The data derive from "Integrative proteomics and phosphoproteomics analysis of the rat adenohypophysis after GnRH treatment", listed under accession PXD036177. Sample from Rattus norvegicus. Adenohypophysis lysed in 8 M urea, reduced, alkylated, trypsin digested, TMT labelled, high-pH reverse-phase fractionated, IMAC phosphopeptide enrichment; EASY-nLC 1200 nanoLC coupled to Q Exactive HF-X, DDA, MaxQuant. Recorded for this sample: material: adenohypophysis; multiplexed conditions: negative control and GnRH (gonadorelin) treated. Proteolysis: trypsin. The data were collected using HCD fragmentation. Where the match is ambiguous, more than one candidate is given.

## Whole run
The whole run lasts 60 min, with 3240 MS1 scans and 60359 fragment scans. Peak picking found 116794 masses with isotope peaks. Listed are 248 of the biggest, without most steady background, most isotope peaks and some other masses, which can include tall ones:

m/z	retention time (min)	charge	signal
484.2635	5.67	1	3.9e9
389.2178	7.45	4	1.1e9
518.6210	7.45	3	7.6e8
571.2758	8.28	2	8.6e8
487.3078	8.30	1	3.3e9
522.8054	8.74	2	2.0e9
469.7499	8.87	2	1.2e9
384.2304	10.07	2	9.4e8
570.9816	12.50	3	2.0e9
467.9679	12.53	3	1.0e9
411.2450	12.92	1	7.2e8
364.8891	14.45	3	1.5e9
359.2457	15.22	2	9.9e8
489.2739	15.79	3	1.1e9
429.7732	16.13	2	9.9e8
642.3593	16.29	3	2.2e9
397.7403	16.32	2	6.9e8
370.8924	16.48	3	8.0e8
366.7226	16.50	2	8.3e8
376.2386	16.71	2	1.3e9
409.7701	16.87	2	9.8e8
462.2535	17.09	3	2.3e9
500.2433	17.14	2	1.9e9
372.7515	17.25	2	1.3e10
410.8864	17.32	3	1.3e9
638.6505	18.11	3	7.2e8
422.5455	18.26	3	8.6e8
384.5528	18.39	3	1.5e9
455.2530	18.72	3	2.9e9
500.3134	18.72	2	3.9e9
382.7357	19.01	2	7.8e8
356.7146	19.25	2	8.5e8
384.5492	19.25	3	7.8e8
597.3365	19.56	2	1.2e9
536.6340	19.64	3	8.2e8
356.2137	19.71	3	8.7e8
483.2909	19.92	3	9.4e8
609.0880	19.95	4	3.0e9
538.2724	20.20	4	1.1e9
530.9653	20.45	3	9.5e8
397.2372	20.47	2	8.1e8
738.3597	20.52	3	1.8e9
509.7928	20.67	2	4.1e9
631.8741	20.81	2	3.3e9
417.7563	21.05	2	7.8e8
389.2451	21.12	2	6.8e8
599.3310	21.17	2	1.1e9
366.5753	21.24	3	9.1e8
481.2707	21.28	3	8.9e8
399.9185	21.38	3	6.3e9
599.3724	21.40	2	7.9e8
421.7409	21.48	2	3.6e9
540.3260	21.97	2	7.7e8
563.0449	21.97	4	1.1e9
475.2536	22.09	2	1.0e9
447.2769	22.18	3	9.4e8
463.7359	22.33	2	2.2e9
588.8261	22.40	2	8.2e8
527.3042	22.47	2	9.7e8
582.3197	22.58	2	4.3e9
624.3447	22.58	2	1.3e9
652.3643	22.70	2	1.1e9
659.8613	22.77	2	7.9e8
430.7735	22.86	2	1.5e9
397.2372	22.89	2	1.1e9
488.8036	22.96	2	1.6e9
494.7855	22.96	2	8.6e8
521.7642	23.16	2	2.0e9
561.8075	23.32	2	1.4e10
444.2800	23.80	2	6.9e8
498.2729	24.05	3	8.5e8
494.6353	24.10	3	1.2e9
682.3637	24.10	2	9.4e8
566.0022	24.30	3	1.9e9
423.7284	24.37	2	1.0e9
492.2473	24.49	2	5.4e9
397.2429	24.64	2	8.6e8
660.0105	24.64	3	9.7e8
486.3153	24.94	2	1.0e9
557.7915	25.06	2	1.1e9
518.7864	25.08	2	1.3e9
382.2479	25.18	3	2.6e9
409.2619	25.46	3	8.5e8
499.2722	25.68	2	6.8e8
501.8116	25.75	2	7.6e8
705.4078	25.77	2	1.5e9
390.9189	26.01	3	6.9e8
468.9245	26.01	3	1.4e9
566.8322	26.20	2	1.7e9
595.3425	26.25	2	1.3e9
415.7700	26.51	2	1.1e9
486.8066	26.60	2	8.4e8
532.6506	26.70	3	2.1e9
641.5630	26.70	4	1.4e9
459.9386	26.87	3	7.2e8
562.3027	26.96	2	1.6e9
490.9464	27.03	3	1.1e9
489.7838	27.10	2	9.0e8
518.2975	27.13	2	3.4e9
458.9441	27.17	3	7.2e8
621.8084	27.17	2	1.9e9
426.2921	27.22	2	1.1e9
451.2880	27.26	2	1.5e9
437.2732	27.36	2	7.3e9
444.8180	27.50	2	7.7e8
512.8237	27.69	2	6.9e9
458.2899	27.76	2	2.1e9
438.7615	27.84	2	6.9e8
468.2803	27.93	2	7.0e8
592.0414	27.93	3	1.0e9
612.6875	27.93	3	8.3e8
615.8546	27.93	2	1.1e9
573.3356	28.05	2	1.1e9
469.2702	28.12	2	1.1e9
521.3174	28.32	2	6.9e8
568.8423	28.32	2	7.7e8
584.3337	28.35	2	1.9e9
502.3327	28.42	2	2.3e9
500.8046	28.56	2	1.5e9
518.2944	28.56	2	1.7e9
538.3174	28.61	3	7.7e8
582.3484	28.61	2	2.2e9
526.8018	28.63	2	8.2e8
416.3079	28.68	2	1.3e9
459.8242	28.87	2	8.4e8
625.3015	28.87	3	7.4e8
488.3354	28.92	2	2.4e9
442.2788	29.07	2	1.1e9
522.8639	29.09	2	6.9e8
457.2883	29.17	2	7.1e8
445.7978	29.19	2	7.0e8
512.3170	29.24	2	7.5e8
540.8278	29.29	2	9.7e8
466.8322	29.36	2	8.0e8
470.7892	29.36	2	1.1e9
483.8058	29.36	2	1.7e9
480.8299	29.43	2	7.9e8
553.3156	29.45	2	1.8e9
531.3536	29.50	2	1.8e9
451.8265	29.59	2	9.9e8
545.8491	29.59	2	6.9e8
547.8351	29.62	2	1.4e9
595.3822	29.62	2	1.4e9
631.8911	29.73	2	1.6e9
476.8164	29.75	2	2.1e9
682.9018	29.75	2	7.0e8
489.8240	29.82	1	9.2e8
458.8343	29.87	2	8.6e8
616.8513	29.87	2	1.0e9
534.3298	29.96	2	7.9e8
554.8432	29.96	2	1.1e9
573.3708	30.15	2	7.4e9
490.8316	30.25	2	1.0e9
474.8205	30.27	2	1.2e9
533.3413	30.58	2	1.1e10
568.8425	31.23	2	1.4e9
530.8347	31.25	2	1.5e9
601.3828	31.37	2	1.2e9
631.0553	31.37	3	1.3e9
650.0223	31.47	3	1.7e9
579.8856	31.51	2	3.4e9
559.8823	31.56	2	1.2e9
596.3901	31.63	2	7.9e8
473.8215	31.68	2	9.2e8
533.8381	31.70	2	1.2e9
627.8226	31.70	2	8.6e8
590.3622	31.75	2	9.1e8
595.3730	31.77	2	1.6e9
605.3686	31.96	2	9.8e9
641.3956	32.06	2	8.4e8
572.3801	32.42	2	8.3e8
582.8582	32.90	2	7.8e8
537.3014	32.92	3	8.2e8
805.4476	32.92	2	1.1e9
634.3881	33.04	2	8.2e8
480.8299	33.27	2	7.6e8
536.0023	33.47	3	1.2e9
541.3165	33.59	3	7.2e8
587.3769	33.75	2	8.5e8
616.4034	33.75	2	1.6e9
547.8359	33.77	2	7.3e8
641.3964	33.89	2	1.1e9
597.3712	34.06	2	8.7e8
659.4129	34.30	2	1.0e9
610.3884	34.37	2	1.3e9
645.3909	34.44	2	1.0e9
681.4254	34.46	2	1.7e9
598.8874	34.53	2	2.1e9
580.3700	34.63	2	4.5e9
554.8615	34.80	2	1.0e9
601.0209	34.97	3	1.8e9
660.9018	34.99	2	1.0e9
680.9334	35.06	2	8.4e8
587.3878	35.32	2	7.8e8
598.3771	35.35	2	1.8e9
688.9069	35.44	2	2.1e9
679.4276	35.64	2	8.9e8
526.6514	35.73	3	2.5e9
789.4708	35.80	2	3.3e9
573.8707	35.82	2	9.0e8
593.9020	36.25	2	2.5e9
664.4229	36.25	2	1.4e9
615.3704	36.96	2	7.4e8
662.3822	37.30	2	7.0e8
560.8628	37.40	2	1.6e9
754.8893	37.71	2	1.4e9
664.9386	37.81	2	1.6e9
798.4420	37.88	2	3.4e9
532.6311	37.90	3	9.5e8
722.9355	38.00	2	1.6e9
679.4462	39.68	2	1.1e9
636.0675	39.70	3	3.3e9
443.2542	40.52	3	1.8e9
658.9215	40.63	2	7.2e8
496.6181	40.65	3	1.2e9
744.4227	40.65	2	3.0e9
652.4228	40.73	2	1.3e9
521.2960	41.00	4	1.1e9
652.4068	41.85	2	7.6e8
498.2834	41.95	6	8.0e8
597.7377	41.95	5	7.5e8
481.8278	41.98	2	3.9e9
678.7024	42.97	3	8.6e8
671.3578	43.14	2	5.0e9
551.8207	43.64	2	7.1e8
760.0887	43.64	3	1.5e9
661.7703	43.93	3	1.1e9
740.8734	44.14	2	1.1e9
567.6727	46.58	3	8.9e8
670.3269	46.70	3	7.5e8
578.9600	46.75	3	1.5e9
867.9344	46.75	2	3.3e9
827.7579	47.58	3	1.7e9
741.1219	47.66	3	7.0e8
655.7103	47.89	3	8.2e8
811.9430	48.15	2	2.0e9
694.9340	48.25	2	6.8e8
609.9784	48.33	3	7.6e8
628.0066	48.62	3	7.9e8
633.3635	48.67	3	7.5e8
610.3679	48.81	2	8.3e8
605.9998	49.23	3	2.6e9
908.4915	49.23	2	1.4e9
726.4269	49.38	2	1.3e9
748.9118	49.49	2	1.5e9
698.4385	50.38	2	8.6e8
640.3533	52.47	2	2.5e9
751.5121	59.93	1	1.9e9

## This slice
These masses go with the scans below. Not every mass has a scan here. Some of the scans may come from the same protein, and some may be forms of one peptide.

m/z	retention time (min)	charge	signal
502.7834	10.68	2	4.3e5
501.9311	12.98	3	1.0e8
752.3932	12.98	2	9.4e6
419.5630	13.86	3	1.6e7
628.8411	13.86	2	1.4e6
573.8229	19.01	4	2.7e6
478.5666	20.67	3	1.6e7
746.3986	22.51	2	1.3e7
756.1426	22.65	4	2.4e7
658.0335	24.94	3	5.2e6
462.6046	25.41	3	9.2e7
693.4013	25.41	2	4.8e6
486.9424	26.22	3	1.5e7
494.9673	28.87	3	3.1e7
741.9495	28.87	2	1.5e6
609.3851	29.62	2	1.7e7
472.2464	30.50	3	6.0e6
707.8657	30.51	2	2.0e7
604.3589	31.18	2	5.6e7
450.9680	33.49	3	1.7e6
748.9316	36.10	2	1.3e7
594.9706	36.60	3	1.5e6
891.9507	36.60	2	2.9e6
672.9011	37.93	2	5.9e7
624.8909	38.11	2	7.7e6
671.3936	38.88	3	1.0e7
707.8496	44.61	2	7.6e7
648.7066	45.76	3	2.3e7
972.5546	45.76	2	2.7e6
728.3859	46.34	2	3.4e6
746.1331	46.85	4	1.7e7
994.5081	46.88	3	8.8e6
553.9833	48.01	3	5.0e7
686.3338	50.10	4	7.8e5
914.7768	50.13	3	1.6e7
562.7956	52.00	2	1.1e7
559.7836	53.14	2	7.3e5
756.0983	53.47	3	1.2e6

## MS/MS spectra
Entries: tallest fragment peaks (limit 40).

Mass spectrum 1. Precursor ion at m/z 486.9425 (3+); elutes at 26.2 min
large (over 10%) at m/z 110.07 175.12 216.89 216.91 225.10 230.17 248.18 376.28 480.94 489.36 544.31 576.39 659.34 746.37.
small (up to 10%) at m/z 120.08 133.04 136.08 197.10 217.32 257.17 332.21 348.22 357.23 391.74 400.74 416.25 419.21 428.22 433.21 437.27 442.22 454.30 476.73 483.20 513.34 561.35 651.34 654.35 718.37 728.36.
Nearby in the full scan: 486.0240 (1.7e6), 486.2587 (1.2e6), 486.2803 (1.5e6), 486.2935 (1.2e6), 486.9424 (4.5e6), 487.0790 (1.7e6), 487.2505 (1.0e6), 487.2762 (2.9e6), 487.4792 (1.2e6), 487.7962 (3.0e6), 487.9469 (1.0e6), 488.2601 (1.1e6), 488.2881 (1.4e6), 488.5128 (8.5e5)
Proposed peptides:
- (tmt)-WQN(deam)SHSIK(tmt), 98%
Source protein: Ubiquitin conjugating enzyme E2 V1 (Ube2v1l1, A0ABK0LZ33)
Fragment ions:
ion	m/z
H immonium	110.07
y(1)	376.28
y(3)	576.39
y(2)	489.36
intact tag	230.17
b(3)	659.34
b(4)	746.37
internal-SH	225.10
precursor-18^3	480.94
b(2)	544.31
y(4)-18^2	348.22
y(4)^2	357.23
y(5)^2	400.74
b(1)	416.25
b(5)^2	442.22
b(6)-18^2	476.73
internal-SH-28	197.10
b(4)-18	728.36
y(5)-18^2	391.74
a(4)	718.37
b(5)-18^2	433.21

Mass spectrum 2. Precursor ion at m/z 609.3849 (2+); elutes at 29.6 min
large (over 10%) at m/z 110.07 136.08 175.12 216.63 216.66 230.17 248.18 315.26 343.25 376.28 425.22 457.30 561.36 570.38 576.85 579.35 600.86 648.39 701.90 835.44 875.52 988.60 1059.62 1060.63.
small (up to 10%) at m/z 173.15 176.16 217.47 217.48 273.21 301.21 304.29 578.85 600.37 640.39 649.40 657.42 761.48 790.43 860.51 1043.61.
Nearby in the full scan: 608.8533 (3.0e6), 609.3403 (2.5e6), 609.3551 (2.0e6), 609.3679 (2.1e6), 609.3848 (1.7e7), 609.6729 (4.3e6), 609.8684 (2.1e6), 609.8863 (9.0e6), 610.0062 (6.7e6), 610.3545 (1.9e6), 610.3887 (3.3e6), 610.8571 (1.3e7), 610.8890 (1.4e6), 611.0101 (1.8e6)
Proposed peptides:
- (tmt)-LNLSGQK(tmt), 60%
- (tmt)-INLSGQK(tmt), 40%
Source protein: ADP-ribosylation factor GTPase-activating protein 3 (Arfgap3, Q4KLN7)
Fragment ions for the first candidate:
ion	m/z
intact tag	230.17
y(1)	376.28
b(1)	343.25
y(6)	875.52
y(4)	648.39
b(2)	457.30
a(1)	315.26
y(3)	561.36
b(3)	570.38
y(5)	761.48
b(4)-17	640.39
b(4)	657.42

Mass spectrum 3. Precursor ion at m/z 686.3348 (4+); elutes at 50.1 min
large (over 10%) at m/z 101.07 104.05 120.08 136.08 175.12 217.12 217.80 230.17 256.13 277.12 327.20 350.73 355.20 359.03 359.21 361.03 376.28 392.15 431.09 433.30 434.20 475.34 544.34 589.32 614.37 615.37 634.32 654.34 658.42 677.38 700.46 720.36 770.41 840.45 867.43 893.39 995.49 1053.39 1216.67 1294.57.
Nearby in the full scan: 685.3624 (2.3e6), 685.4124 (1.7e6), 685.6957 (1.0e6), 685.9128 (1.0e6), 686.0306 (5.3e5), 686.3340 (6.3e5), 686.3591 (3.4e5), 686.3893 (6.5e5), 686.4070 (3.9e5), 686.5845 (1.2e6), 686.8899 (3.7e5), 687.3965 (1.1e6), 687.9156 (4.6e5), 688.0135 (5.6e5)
Proposed peptides:
- (tmt)-VMEMFQPSAVVLQC(cam)GSDSLSGDR, 90%
Source protein: Histone deacetylase 1 (Hdac1, Q4QQW4)
Fragment ions:
ion	m/z
F immonium	120.08
b(4)	720.36
y(1)	175.12
b(3)	589.32
intact tag	230.17
Q immonium	101.07
b(5)	867.43
b(6)	995.49
internal-PSAV	355.20
y(9)	893.39
M immonium	104.05
internal-PSA	256.13
y(4)	434.20
y(6)	634.32
y(12)	1294.57

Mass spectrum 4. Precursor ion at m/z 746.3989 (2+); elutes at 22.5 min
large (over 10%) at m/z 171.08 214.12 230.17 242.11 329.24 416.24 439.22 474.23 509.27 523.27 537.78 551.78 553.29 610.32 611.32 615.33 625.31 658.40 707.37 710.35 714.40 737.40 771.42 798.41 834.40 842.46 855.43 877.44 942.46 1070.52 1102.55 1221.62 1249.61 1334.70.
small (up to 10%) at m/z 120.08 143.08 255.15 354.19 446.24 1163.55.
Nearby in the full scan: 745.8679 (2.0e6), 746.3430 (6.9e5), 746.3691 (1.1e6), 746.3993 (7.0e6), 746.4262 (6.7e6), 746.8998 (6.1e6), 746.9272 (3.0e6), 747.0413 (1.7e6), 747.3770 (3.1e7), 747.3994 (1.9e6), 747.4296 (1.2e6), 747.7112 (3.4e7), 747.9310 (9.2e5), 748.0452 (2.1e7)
Proposed peptides:
- (tmt)-VLTDTGTESSPR, 90%
Source protein: Exosome complex component RRP46 (Exosc5, B2RZ47)
Fragment ions:
ion	m/z
intact tag	230.17
y(8)	834.40
b(1)	329.24
b(4)	658.40
precursor-18^2	737.40
y(2)-17	255.15
y(11)	1163.55
y(4)	446.24

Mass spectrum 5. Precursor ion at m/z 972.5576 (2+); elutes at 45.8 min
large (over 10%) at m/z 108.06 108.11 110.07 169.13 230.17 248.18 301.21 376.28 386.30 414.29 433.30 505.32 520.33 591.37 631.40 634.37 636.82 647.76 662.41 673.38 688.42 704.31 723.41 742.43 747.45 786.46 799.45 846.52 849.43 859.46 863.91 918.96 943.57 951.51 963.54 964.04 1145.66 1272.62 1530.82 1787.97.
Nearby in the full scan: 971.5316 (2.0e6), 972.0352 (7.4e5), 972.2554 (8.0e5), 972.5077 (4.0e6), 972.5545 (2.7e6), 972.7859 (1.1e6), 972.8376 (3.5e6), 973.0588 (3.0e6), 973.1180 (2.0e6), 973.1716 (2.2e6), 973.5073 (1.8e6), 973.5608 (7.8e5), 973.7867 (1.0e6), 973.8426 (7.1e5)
Proposed peptides:
- (tmt)-ALPSNSPMAALAASGK(tmt), 99%
Source protein: Vesicle-associated membrane protein-associated protein B (Vapb, Q9Z269)
Fragment ions:
ion	m/z
b(2)	414.29
intact tag	230.17
b(1)	301.21
y(1)	376.28
y(14)	1530.82
y(10)	1145.66
y(3)	520.33
b(6)	799.45
precursor-17^2	964.04
y(4)	591.37
y(5)	662.41
a(2)	386.30
y(2)	433.30
y(7)	846.52
precursor-18^2	963.54
Likely also present: (tmt)-VWAHYEEQPVEEVM(ox)PVLEEK(tmt)/3 at m/z 972.51, with y(2) 505.32, y(3) 634.37, b(4) 723.41, y(4) 747.45, y(6) 943.57, b(8) 1272.62

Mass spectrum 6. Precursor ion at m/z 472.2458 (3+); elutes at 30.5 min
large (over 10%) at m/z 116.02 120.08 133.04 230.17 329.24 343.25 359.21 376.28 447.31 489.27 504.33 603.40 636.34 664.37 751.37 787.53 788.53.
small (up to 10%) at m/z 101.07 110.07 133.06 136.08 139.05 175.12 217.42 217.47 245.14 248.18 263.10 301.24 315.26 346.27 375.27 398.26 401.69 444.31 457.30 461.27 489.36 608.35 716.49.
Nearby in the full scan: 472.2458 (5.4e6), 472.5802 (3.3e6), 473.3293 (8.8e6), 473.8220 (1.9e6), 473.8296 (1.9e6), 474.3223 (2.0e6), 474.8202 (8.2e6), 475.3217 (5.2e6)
Proposed peptides:
- (tmt)-VC(cam)FDC(cam)GAK(tmt), 99%
Source protein: ADP-ribosylation factor GTPase-activating protein 3 (Arfgap3, Q4KLN7)
Fragment ions:
ion	m/z
y(1)	376.28
F immonium	120.08
b(2)	489.27
intact tag	230.17
y(3)	504.33
y(2)	447.31
b(4)	751.37
C(cam) immonium	133.04
b(1)	329.24
b(3)	636.34
y(4)	664.37
a(3)	608.35
internal-FD	263.10
a(2)	461.27
a(1)	301.24

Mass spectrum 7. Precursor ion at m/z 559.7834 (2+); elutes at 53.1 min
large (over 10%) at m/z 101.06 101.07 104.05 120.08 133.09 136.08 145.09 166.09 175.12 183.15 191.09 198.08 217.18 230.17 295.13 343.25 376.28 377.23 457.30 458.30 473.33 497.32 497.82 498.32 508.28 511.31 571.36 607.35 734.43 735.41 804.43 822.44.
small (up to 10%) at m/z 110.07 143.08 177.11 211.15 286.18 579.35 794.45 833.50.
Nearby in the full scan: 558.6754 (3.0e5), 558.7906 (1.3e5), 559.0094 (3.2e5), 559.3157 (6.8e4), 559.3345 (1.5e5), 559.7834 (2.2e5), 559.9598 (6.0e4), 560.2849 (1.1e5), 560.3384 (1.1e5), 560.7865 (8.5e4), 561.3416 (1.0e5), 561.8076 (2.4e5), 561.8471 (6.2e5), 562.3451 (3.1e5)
Proposed peptides:
- (tmt)-FMVQSMF, 99%
Source protein: Vesicle-associated membrane protein-associated protein B (Vapb, Q9Z269)
Fragment ions:
ion	m/z
F immonium	120.08
M immonium	104.05
b(3)	607.35
b(2)	508.28
b(4)	735.41
b(5)	822.44
intact tag	230.17
y(1)	166.09
b(5)-18	804.43
Q immonium	101.07
b(1)	377.23
a(5)	794.45
a(3)	579.35

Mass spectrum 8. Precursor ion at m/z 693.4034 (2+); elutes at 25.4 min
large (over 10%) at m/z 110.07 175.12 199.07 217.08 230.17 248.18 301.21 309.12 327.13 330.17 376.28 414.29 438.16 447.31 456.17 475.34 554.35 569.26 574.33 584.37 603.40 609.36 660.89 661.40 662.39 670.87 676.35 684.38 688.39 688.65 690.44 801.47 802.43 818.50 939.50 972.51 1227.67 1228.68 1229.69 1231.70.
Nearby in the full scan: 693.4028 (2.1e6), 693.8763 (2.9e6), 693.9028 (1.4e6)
Proposed peptides:
- (tmt)-AIC(cam)LDHAK(tmt), 99%
Source protein: ubiquitinyl hydrolase 1 (Usp9x, A6JZY9)
Fragment ions:
ion	m/z
y(1)	376.28
intact tag	230.17
b(5)	802.43
y(3)	584.37
H immonium	110.07
b(1)	301.21
y(2)	447.31
b(2)	414.29
y(6)	972.51
b(3)	574.33
b(6)	939.50

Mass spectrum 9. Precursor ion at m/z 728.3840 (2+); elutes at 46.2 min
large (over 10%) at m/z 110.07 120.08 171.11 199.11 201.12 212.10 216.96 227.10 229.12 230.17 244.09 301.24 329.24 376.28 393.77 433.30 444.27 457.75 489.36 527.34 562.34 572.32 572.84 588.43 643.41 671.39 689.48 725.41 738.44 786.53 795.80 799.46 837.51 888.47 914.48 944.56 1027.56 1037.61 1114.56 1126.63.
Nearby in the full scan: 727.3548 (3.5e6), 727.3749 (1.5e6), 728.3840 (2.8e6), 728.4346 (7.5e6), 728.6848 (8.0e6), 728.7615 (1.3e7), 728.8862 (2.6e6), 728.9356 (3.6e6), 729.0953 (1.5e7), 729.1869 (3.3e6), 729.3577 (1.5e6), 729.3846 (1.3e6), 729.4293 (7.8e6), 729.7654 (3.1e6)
Proposed peptides:
- (ac)-VSIPEYYEGK(tmt), 99%
Source protein: Fatty acyl-CoA reductase 1 (Far1, Q66H50)
Fragment ions:
ion	m/z
intact tag	230.17
y(1)	376.28
y(7)	1114.56
y(2)	433.30
y(4)	725.41
a(2)	201.12
y(3)	562.34
y(5)	888.47
b(2)	229.12

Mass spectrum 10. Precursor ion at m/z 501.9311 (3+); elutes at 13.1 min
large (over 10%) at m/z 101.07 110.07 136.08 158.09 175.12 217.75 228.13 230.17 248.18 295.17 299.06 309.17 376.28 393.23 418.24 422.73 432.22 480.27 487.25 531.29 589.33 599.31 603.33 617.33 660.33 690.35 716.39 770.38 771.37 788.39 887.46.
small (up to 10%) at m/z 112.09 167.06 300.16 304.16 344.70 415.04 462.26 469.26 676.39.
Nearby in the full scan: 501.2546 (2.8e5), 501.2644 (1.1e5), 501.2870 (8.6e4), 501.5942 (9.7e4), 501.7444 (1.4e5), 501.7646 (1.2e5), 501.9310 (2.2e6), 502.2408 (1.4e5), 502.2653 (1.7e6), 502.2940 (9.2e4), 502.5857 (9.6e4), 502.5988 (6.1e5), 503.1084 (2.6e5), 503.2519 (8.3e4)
Proposed peptides:
- (tmt)-YSHVQEVQER, 99%
Source protein: ubiquitinyl hydrolase 1 (Usp9x, A6JZY9)
Fragment ions:
ion	m/z
b(3)	617.33
H immonium	110.07
y(6)	788.39
b(2)	480.27
y(5)	660.33
b(3)^2	309.17
y(1)	175.12
y(4)	531.29
y(6)-17	771.37
a(3)	589.33
intact tag	230.17
internal-VQ	228.13
Q immonium	101.07
y(7)	887.46
b(5)^2	422.73
y(3)	432.22
b(4)	716.39
Y immonium	136.08
b(1)	393.23
b(6)^2	487.25
y(1)-17	158.09
b(3)-18	599.31
y(6)-18	770.38
R-17 immonium	112.09
b(3)-18^2	300.16
b(2)-18	462.26
y(2)	304.16

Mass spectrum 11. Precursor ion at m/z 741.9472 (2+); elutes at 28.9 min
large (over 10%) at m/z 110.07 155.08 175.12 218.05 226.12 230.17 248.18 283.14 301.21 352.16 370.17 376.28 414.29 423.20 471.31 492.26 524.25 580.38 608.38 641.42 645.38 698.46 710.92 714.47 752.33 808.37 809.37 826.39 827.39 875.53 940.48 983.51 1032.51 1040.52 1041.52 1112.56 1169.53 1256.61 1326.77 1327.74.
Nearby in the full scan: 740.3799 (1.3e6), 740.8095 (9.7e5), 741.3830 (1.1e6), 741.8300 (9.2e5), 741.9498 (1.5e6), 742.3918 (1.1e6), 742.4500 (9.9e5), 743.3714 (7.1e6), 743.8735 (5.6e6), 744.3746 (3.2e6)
Proposed peptides:
- (tmt)-ALGHPAMLSK(tmt), 99%
Source protein: ubiquitinyl hydrolase 1 (Usp9x, A6JZY9)
Fragment ions:
ion	m/z
y(6)	875.53
intact tag	230.17
b(4)	608.38
y(1)	376.28
H immonium	110.07
a(4)	580.38
b(3)	471.31
b(1)	301.21
b(2)	414.29

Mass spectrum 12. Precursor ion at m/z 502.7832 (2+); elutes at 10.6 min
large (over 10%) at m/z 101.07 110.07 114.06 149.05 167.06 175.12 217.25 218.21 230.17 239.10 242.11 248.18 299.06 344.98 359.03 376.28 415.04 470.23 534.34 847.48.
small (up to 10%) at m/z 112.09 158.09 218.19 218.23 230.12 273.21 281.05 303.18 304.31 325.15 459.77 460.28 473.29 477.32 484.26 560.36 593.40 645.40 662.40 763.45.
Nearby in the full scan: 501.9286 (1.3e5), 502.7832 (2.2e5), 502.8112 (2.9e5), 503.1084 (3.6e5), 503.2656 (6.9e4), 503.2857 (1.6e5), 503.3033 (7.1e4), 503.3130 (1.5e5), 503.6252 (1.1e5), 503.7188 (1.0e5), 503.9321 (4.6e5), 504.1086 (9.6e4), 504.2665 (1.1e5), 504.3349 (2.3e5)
Proposed peptides:
- (ac)-AQTQGTK(tmt), 99%
Source protein: Histone deacetylase 1 (Hdac1, Q4QQW4)
Fragment ions:
ion	m/z
y(3)	534.34
intact tag	230.17
y(1)	376.28
Q immonium	101.07
b(2)	242.11
b(1)	114.06
y(4)	662.40
b(3)-18	325.15
y(2)	477.32
y(5)	763.45

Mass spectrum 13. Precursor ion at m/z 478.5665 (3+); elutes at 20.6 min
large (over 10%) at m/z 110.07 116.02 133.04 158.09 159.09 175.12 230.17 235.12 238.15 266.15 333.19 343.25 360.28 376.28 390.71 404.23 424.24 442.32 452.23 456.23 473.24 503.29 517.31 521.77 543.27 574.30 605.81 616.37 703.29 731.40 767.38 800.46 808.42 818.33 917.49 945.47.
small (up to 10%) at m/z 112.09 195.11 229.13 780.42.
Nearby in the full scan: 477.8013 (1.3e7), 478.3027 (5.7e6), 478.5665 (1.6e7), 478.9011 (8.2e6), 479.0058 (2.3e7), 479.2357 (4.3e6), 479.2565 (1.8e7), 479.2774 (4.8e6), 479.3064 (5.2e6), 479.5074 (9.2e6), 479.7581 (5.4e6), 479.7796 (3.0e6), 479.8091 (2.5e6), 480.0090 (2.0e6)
Proposed peptides:
- (tmt)-LC(cam)IDC(cam)SGSHR, 99%
Source protein: ADP-ribosylation factor GTPase-activating protein 3 (Arfgap3, Q4KLN7)
Fragment ions:
ion	m/z
b(2)	503.29
y(1)	175.12
H immonium	110.07
y(5)	543.27
C(cam) immonium	133.04
y(4)	456.23
b(4)	731.40
b(1)	343.25
intact tag	230.17
b(3)	616.37
y(1)-17	158.09
y(7)	818.33
R-17 immonium	112.09

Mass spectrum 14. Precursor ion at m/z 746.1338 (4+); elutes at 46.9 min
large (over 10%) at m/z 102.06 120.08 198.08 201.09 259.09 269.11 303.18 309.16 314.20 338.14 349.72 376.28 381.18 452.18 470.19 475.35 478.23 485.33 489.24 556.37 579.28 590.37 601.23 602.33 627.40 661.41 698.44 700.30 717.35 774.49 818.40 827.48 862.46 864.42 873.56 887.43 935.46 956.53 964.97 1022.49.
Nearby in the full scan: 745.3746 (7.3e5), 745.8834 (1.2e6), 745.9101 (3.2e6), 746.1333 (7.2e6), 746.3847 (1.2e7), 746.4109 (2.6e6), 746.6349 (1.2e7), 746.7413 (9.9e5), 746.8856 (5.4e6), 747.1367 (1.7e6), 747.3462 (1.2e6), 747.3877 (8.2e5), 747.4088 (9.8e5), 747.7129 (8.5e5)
Proposed peptides:
- (tmt)-ALAAAAEEPPPADTPAASVSAFDLGEQR, 99%
Source protein: Centromere protein V (Cenpv, D4A9A3)
Fragment ions:
ion	m/z
b(8)	956.53
b(5)	627.40
y(9)	1022.49
b(6)	698.44
b(7)	827.48
y(5)	602.33
y(7)	864.42
b(4)	556.37
E immonium	102.06
y(4)	489.24
y(6)	717.35
y(8)	935.46
y(19)^2	964.97
F immonium	120.08
y(2)	303.18
internal-PPPADT	579.28
b(3)	485.33
internal-AE	201.09
internal-PPPAD	478.23
internal-EE	259.09
internal-PPAD	381.18

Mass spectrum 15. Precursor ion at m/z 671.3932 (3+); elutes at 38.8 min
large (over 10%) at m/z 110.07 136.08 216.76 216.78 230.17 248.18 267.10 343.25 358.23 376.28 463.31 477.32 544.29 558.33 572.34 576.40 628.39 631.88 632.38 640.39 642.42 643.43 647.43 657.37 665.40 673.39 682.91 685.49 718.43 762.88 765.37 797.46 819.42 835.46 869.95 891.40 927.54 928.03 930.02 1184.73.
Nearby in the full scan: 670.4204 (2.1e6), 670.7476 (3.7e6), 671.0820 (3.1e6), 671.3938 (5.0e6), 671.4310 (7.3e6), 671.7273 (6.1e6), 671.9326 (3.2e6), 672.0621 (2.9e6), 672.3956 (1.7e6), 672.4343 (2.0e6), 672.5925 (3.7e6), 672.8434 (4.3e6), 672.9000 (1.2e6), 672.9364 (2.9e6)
Proposed peptides:
- (tmt)-LIGDRPNTYIYTK(tmt), 90%
Source protein: Fatty acyl-CoA reductase 1 (Far1, Q66H50)
Fragment ions:
ion	m/z
intact tag	230.17
y(1)	376.28
y(3)	640.39
Y immonium	136.08
b(4)	628.39
y(2)	477.32
b(1)	343.25
y(12)^2	835.46

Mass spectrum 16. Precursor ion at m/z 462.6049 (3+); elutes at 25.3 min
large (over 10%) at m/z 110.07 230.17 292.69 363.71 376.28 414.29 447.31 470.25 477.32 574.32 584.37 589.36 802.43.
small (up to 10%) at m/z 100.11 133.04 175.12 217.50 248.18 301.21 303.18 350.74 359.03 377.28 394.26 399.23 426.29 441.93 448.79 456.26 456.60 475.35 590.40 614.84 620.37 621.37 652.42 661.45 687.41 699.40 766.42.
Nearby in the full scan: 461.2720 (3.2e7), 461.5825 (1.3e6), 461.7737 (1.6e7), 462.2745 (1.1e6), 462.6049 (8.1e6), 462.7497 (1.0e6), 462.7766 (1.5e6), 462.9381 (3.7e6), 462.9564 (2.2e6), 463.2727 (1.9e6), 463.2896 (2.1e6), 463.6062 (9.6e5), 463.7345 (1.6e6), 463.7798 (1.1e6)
Same neutral mass as scan 8, in a different charge state and at about the same time. The peaks in common include scan 8's b(1), b(2), b(3), b(5), y(1), y(2) and y(3).
Proposed peptides:
- (tmt)-AIC(cam)LDHAK(tmt), 99%
Source protein: ubiquitinyl hydrolase 1 (Usp9x, A6JZY9)
Fragment ions:
ion	m/z
H immonium	110.07
y(2)	447.31
y(1)	376.28
b(5)	802.43
intact tag	230.17
y(3)^2	292.69
b(3)	574.32
b(2)	414.29
y(3)	584.37
b(6)^2	470.25
precursor-18^3	456.60
C(cam) immonium	133.04
b(1)	301.21
b(4)	687.41
y(4)	699.40

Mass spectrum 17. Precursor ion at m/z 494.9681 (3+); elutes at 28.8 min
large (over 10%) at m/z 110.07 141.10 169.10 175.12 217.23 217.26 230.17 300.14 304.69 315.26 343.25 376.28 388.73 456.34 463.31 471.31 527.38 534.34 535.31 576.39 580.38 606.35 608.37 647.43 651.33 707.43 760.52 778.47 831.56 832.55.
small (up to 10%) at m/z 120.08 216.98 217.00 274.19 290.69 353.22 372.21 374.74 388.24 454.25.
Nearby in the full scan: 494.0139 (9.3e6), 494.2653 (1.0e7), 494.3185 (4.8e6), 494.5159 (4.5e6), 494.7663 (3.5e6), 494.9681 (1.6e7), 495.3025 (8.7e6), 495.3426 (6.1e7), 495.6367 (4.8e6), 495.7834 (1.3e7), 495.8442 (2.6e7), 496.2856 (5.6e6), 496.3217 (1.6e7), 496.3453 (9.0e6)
The same neutral mass as scan 11, in a different charge state and at about the same time. The peaks in common include scan 11's b(3), b(4) and y(1).
Proposed peptides:
- (tmt)-ALGHPAMLSK(tmt), 95%
Source protein: ubiquitinyl hydrolase 1 (Usp9x, A6JZY9)
Fragment ions:
ion	m/z
H immonium	110.07
intact tag	230.17
y(2)	463.31
b(4)	608.37
y(1)	376.28
y(4)	707.43
b(3)	471.31
y(3)	576.39
internal-PA	169.10
a(4)	580.38
b(4)^2	304.69
b(6)^2	388.73
internal-PA-28	141.10
y(5)	778.47
internal-PAM	300.14
b(5)^2	353.22
b(7)^2	454.25

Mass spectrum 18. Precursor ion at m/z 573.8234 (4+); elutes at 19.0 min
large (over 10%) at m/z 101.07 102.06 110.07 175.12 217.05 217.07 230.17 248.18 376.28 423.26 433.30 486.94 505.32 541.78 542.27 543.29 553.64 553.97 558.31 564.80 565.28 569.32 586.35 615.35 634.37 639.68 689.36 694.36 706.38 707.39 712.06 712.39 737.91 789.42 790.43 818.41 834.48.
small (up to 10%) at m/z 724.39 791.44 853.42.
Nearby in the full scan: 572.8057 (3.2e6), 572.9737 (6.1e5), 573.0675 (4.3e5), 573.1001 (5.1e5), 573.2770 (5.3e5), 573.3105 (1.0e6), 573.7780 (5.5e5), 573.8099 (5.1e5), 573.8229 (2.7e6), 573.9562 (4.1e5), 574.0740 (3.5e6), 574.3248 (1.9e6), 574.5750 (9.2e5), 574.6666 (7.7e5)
Proposed peptides:
- (tmt)-K(tmt)EEASSRPDSLEEK(tmt), 90%
Source protein: Structure-specific endonuclease subunit SLX4 (Slx4, F1LU18)
Fragment ions:
ion	m/z
b(9)^3	486.94
intact tag	230.17
y(1)	376.28
y(5)	834.48
y(2)	505.32
y(3)	634.37
b(11)^3 iso1	553.97
b(11)^3	553.64
b(7)-17^2	615.35
precursor-18^4	569.32
b(13)^3	639.68
b(3)^2	423.26
E immonium	102.06
y(11)^2	724.39
y(13)^2	853.42

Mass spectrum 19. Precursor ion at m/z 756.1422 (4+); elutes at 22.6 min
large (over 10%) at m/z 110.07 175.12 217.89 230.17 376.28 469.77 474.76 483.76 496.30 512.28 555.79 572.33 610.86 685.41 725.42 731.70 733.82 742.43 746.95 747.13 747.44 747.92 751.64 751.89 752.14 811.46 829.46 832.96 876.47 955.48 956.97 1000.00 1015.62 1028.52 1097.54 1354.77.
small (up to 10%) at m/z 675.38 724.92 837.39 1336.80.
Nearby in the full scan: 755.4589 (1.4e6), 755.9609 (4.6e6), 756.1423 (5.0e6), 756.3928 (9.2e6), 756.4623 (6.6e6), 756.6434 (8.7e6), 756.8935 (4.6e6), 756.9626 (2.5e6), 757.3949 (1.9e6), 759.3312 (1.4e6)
Proposed peptides:
- (tmt)-EAAALGSHGSC(cam)SSEVEK(tmt)ETQEK(tmt), 99%
Source protein: V-type proton ATPase subunit G (Atp6v1g1, B2GUV5)
Fragment ions:
ion	m/z
y(14)^2	1028.52
H immonium	110.07
precursor-17^4	751.89
b(7)	829.46
precursor-18^4	751.64
precursor-17^4 iso1	752.14
y(11)^2	876.47
b(8)^2	483.76
y(13)^2	1000.00
b(9)^2	512.28
y(15)^3	731.70
b(10)^2	555.79
b(6)	742.43
b(4)	572.33
intact tag	230.17
y(10)^2	832.96
b(8)-18^2	474.76
y(6)^2	610.86
y(8)^2 iso1	725.42
b(7)-18	811.46
b(5)	685.41
y(1)	376.28
y(8)^2	724.92
y(7)^2	675.38

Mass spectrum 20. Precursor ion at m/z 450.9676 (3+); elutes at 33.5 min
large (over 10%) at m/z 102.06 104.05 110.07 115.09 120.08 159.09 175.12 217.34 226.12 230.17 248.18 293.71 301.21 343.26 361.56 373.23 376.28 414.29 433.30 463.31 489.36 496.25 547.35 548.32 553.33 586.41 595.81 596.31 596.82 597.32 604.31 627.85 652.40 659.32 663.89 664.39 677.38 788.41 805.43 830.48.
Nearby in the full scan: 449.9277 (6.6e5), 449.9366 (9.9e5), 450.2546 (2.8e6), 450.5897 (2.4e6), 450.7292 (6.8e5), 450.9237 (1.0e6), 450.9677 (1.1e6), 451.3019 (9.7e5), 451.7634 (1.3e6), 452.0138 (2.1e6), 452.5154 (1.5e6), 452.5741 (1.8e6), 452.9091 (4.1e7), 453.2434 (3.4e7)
Proposed peptides:
- (tmt)-HSVVIPLK(tmt), 98%
Source protein: Apolipoprotein B-100 (Apob, Q7TMA5)
Fragment ions:
ion	m/z
intact tag	230.17
y(1)	376.28
H immonium	110.07
y(3)	586.41
b(4)	652.40
b(3)	553.33
y(2)	489.36
y(3)^2	293.71

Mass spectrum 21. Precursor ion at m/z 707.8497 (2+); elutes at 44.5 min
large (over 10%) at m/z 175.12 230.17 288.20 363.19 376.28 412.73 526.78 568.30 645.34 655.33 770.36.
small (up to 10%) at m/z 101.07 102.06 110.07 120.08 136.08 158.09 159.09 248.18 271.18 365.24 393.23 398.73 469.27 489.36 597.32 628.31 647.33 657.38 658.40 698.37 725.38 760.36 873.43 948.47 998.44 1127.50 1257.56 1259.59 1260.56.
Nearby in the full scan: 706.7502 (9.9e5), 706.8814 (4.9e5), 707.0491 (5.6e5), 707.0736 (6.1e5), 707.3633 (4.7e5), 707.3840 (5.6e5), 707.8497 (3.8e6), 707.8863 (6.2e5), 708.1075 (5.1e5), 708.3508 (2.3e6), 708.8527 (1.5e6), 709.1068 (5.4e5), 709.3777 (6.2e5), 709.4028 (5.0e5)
Proposed peptides:
- (tmt)-YFDDPMELR, 99%
Source protein: ADP-ribosylation factor GTPase-activating protein 3 (Arfgap3, Q4KLN7)
Fragment ions:
ion	m/z
y(5)	645.34
b(4)	770.36
intact tag	230.17
y(2)	288.20
y(1)	175.12
b(3)	655.33
F immonium	120.08
b(1)	393.23
b(7)	1127.50
y(6)	760.36
Y immonium	136.08
y(5)-17	628.31
E immonium	102.06
a(1)	365.24
y(1)-17	158.09
y(2)-17	271.18

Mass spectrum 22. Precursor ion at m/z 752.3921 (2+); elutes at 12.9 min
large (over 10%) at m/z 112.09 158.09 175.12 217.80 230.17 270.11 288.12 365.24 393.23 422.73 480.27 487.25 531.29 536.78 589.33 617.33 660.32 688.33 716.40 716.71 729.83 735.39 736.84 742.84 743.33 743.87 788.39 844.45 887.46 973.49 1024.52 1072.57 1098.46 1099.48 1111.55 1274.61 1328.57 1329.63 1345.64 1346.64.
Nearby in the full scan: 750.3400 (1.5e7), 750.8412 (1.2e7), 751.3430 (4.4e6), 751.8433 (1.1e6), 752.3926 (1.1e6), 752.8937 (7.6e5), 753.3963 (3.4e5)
The same neutral mass as scan 10, in a different charge state and at about the same time. Shared peaks include that scan's b(3), b(4), b(5)^2, b(6)^2, y(1), y(4), y(6) and y(7).
Proposed peptides:
- (tmt)-YSHVQEVQER, 99%
Source protein: ubiquitinyl hydrolase 1 (Usp9x, A6JZY9)
Fragment ions:
ion	m/z
y(1)	175.12
intact tag	230.17
y(9)	1111.55
b(1)	393.23
b(6)^2	487.25
y(4)	531.29
b(3)	617.33
precursor-17^2	743.87
b(6)	973.49
b(2)	480.27
y(6)	788.39
y(8)	1024.52
b(4)	716.40
y(7)	887.46
b(7)^2	536.78
a(1)	365.24
R-17 immonium	112.09
b(5)	844.45
b(7)	1072.57
b(5)^2	422.73
a(3)	589.33
y(1)-17	158.09

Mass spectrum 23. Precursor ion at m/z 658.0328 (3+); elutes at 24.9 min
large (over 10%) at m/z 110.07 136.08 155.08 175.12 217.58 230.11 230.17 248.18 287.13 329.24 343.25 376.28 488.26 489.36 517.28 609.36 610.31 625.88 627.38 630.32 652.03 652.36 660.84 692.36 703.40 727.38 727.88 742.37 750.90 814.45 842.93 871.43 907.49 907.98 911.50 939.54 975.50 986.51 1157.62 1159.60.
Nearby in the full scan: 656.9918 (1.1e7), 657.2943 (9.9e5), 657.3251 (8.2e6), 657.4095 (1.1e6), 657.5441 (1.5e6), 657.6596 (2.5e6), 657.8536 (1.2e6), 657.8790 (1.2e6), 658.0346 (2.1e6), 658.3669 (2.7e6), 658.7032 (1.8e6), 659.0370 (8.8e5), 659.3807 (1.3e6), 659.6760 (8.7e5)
Proposed peptides:
- (tmt)-DK(tmt)ESDGETYIK(tmt), 98%
Source protein: Apolipoprotein B-100 (Apob, Q7TMA5)
Fragment ions:
ion	m/z
intact tag	230.17
b(5)^2	517.28
y(1)	376.28
b(7)^2	610.31
y(6)	939.54
precursor-18^3	652.03
y(2)	489.36
b(9)^2	742.37
b(8)^2	660.84
precursor-17^3	652.36
Y immonium	136.08
y(10)^2	814.45

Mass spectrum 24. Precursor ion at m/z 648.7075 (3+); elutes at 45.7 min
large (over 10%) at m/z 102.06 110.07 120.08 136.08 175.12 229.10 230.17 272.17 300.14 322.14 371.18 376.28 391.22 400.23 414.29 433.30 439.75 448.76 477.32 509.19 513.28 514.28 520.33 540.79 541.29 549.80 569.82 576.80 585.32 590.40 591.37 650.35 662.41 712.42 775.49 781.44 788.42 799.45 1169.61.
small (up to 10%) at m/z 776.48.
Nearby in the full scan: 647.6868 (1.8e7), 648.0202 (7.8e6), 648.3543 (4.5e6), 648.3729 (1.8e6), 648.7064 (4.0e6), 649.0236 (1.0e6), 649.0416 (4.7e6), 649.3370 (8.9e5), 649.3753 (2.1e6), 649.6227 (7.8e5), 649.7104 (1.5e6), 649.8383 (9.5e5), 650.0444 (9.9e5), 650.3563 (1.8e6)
The same neutral mass as scan 5, in a different charge state and at about the same time. Recurring here: that scan's b(2), b(6), y(1), y(2), y(3), y(4) and y(5).
Proposed peptides:
- (tmt)-ALPSNSPMAALAASGK(tmt), 99%
Source protein: Vesicle-associated membrane protein-associated protein B (Vapb, Q9Z269)
Fragment ions:
ion	m/z
y(2)	433.30
y(4)	591.37
y(3)	520.33
y(5)	662.41
b(6)	799.45
y(1)	376.28
b(2)	414.29
b(6)-18	781.44
intact tag	230.17
internal-PMA	300.14
b(5)	712.42
b(10)	1169.61
y(6)	775.49
internal-PM	229.10
internal-PMAA	371.18

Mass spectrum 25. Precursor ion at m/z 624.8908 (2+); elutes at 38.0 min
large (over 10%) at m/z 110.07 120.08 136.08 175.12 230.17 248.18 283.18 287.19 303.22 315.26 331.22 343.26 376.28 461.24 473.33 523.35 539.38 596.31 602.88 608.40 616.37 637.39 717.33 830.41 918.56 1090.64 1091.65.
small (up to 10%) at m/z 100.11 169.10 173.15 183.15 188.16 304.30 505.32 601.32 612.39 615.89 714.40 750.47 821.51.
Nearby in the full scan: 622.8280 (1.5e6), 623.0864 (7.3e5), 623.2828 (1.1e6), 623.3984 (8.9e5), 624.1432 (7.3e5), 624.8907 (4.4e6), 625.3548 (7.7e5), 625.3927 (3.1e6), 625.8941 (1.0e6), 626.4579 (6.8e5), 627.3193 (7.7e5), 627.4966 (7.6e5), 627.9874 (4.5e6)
Proposed peptides:
- (tmt)-TPALNFK(tmt), 99%
Source protein: Apolipoprotein B-100 (Apob, Q7TMA5)
Fragment ions:
ion	m/z
intact tag	230.17
b(1)	331.22
y(6)	918.56
y(1)	376.28
a(1)	303.22
F immonium	120.08
y(3)	637.39
y(2)	523.35
precursor-17^2	616.37
y(5)	821.51
y(4)	750.47
b(4)	612.39

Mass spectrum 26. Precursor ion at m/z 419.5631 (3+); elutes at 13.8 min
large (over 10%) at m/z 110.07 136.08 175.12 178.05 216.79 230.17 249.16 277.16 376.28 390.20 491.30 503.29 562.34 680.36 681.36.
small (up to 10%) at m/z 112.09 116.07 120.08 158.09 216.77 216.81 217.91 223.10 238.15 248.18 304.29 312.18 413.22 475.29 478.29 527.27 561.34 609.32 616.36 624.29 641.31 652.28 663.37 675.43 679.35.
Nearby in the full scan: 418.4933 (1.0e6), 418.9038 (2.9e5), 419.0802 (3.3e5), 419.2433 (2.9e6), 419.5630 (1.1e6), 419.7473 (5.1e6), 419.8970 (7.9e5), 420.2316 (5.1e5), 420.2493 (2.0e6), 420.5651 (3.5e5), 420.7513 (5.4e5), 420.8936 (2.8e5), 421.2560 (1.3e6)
Proposed peptides:
- (tmt)-C(cam)IINNTHR, 99%
Source protein: ubiquitinyl hydrolase 1 (Usp9x, A6JZY9)
Fragment ions:
ion	m/z
y(1)	175.12
b(2)	503.29
H immonium	110.07
b(1)	390.20
intact tag	230.17
y(5)	641.31
y(1)-17	158.09
R-17 immonium	112.09
y(2)	312.18
a(2)	475.29
y(3)	413.22
y(4)	527.27
y(5)-17	624.29
b(3)	616.36

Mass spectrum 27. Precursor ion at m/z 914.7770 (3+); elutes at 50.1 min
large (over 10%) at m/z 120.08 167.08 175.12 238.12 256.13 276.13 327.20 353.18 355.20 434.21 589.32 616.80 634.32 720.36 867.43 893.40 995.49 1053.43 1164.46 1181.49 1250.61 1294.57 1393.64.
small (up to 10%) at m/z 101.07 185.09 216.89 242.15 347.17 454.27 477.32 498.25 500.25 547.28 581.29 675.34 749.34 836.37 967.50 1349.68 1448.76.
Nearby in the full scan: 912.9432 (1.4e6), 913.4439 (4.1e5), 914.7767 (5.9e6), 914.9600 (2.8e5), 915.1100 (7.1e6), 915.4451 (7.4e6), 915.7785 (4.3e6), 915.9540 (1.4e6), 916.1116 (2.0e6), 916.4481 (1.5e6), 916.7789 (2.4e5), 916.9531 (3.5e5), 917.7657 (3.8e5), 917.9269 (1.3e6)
Same neutral mass as scan 3, in a different charge state and at about the same time. Recurring here: scan 3's b(3), b(4), b(5), b(6), y(1), y(6), y(9) and y(12).
Proposed peptides:
- (tmt)-VMEMFQPSAVVLQC(cam)GSDSLSGDR, 99%
Source protein: Histone deacetylase 1 (Hdac1, Q4QQW4)
Fragment ions:
ion	m/z
b(6)	995.49
b(4)	720.36
y(10)	1053.43
internal-PSA-18	238.12
y(9)	893.40
y(12)	1294.57
F immonium	120.08
b(5)	867.43
y(11)	1181.49
y(6)	634.32
internal-PSAV	355.20
y(13)	1393.64
internal-PS-18	167.08
internal-PSA	256.13
y(1)	175.12
y(11)-17	1164.46
b(3)	589.32
b(9)	1250.61
internal-FQ	276.13
Q immonium	101.07
y(3)	347.17
b(10)	1349.68
internal-PSAVV	454.27
y(8)	836.37
internal-PS	185.09
a(6)	967.50
y(7)	749.34
y(5)	547.28
internal-LQ	242.15
b(11)	1448.76

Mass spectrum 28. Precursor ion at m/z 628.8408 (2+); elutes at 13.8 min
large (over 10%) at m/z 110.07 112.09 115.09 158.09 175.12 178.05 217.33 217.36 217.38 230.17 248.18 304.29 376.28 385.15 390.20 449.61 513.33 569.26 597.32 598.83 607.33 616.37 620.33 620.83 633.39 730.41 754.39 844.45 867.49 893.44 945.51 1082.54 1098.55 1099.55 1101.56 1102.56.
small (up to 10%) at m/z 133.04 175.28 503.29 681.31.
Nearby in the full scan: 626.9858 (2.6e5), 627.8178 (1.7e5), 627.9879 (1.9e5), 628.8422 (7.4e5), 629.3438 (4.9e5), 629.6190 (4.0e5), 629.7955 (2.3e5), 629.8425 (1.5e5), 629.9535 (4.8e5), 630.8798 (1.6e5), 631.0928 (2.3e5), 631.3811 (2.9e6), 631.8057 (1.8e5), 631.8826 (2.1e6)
Same neutral mass as scan 26, in a different charge state and at about the same time. The peaks in common include that scan's b(1), b(2), b(3) and y(1).
Proposed peptides:
- (tmt)-C(cam)IINNTHR, 99%
Source protein: ubiquitinyl hydrolase 1 (Usp9x, A6JZY9)
Fragment ions:
ion	m/z
y(1)	175.12
H immonium	110.07
intact tag	230.17
precursor-17^2	620.33
b(1)	390.20
y(6)	754.39
b(6)	945.51
b(5)	844.45
b(4)	730.41
y(1)-17	158.09
b(3)	616.37
R-17 immonium	112.09
y(7)	867.49
b(2)	503.29
C(cam) immonium	133.04

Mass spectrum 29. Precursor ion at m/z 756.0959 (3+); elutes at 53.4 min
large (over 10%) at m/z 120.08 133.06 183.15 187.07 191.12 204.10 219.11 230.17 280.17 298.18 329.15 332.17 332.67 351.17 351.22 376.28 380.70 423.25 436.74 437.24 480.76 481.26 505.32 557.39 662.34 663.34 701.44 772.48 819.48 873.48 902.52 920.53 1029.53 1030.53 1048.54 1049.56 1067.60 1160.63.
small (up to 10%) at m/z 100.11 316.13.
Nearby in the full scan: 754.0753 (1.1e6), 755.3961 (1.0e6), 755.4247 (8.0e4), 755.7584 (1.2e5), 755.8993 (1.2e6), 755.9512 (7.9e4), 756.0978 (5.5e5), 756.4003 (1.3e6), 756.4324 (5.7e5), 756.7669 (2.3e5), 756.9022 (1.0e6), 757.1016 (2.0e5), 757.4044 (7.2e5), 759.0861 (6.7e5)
Proposed peptides:
- (tmt)-TILFDTFVNDVAPVEK(tmt), 99%
Source protein: Apolipoprotein B-100 (Apob, Q7TMA5)
Fragment ions:
ion	m/z
F immonium	120.08
y(4)	701.44
y(5)	772.48
y(1)	376.28
y(2)	505.32
b(6)	920.53
b(7)	1067.60
y(4)^2	351.22
b(5)	819.48
intact tag	230.17
internal-VND	329.15
b(3)	557.39
b(6)-18	902.52

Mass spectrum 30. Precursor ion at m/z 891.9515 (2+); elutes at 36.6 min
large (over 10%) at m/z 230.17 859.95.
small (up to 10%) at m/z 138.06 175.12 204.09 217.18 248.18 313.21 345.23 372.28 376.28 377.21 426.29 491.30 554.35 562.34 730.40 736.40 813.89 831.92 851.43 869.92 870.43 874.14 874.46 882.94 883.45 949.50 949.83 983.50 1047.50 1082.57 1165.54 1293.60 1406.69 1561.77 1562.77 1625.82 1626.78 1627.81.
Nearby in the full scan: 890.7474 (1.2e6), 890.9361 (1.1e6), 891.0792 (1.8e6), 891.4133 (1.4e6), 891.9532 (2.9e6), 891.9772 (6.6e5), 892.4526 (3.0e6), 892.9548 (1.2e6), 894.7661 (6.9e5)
Proposed peptides:
- (tmt)-M(ox)IQNAEDVYEAVR, 99%
Source protein: Serine protease HTRA2, mitochondrial (Htra2, F7FLZ6)
Fragment ions:
ion	m/z
precursor-64^2	859.95
intact tag	230.17
y(1)	175.12
y(6)	736.40
precursor-17^2	883.45
y(7)	851.43
b(7)-64	983.50
y(3)	345.23
b(1)	377.21
precursor-18^2	882.94
y(12)	1406.69
b(7)	1047.50
b(2)-64	426.29
y(11)	1293.60
y(10)	1165.54
b(3)-64	554.35
b(8)-64	1082.57

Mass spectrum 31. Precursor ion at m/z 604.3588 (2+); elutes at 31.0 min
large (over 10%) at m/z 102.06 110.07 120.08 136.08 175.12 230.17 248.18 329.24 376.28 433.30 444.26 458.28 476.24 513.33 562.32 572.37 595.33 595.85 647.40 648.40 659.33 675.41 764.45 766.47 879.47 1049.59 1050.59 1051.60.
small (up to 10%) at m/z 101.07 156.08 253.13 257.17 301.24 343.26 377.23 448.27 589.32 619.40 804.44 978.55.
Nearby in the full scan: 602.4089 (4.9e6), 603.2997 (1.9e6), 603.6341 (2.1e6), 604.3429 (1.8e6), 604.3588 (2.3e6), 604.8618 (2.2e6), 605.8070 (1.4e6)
Proposed peptides:
- (tmt)-MDLSGVK(tmt), 90%
Source protein: RNA-binding protein with serine-rich domain 1 (Rnps1, Q6AYK1)
Fragment ions:
ion	m/z
intact tag	230.17
y(1)	376.28
precursor-17^2	595.85
b(2)	476.24
y(4)	619.40
b(3)	589.32

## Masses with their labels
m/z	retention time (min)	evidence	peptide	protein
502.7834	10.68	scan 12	(ac)-AQTQGTK(tmt)	Hdac1
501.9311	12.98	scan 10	(tmt)-YSHVQEVQER	Usp9x
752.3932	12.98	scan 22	(tmt)-YSHVQEVQER	Usp9x
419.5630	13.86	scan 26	(tmt)-C(cam)IINNTHR	Usp9x
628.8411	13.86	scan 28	(tmt)-C(cam)IINNTHR	Usp9x
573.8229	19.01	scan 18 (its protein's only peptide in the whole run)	(tmt)-K(tmt)EEASSRPDSLEEK(tmt)	Slx4 (rests on one peptide)
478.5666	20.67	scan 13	(tmt)-LC(cam)IDC(cam)SGSHR	Arfgap3
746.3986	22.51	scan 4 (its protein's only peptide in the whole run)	(tmt)-VLTDTGTESSPR	Exosc5 (rests on one peptide)
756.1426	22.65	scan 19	(tmt)-EAAALGSHGSC(cam)SSEVEK(tmt)ETQEK(tmt)	Atp6v1g1
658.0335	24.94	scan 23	(tmt)-DK(tmt)ESDGETYIK(tmt)	Apob
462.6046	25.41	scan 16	(tmt)-AIC(cam)LDHAK(tmt)	Usp9x
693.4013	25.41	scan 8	(tmt)-AIC(cam)LDHAK(tmt)	Usp9x
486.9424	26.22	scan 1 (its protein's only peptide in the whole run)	(tmt)-WQN(deam)SHSIK(tmt)	Ube2v1l1 (rests on one peptide)
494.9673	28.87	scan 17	(tmt)-ALGHPAMLSK(tmt)	Usp9x
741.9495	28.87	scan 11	(tmt)-ALGHPAMLSK(tmt)	Usp9x
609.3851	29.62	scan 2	(tmt)-LNLSGQK(tmt) (I or L uncertain)	Arfgap3
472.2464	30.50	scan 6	(tmt)-VC(cam)FDC(cam)GAK(tmt)	Arfgap3
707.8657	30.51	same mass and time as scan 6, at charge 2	(tmt)-VC(cam)FDC(cam)GAK(tmt)	Arfgap3
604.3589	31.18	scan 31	(tmt)-MDLSGVK(tmt)	Rnps1
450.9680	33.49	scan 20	(tmt)-HSVVIPLK(tmt)	Apob
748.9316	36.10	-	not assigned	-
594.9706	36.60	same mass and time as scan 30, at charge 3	(tmt)-M(ox)IQNAEDVYEAVR	Htra2
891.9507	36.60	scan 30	(tmt)-M(ox)IQNAEDVYEAVR	Htra2
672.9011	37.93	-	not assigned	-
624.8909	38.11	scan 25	(tmt)-TPALNFK(tmt)	Apob
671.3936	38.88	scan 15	(tmt)-LIGDRPNTYIYTK(tmt)	Far1
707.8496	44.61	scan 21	(tmt)-YFDDPMELR	Arfgap3
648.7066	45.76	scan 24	(tmt)-ALPSNSPMAALAASGK(tmt)	Vapb
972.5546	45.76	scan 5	(tmt)-ALPSNSPMAALAASGK(tmt)	Vapb
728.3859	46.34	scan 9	(ac)-VSIPEYYEGK(tmt)	Far1
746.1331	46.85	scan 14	(tmt)-ALAAAAEEPPPADTPAASVSAFDLGEQR	Cenpv
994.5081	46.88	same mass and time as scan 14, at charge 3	(tmt)-ALAAAAEEPPPADTPAASVSAFDLGEQR	Cenpv
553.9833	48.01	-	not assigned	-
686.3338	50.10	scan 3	(tmt)-VMEMFQPSAVVLQC(cam)GSDSLSGDR	Hdac1
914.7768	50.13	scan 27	(tmt)-VMEMFQPSAVVLQC(cam)GSDSLSGDR	Hdac1
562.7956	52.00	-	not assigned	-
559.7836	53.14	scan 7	(tmt)-FMVQSMF	Vapb
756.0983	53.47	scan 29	(tmt)-TILFDTFVNDVAPVEK(tmt)	Apob

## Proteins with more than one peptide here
- Scans 2, 6, 13 and 21: 4 peptides of ADP-ribosylation factor GTPase-activating protein 3 (Arfgap3, Q4KLN7). These scans cover residues 24-31, 44-53, 293-299 and 365-373 of its 525 residues.
- Scans 3, 12 and 27: 2 peptides of Histone deacetylase 1 (Hdac1, Q4QQW4). These scans cover residues 2-8 and 248-270 of its 482 residues.
- Scans 5, 7 and 24: 2 peptides of Vesicle-associated membrane protein-associated protein B (Vapb, Q9Z269). These scans cover residues 88-94 and 201-216 of its 243 residues.
- Scans 8, 10, 11, 16, 17, 22, 26 and 28: 4 peptides of ubiquitinyl hydrolase 1 (Usp9x, A6JZY9). These scans cover residues 147-154, 648-657, 1059-1066 and 1703-1712 of its 2547 residues.
- Scans 9 and 15: 2 peptides of Fatty acyl-CoA reductase 1 (Far1, Q66H50). These scans cover residues 2-11 and 196-208 of its 515 residues.
- Scans 20, 23, 25 and 29: 4 peptides of Apolipoprotein B-100 (Apob, Q7TMA5). These scans cover residues 530-545, 1286-1292, 3146-3153 and 3978-3988 of its 4743 residues.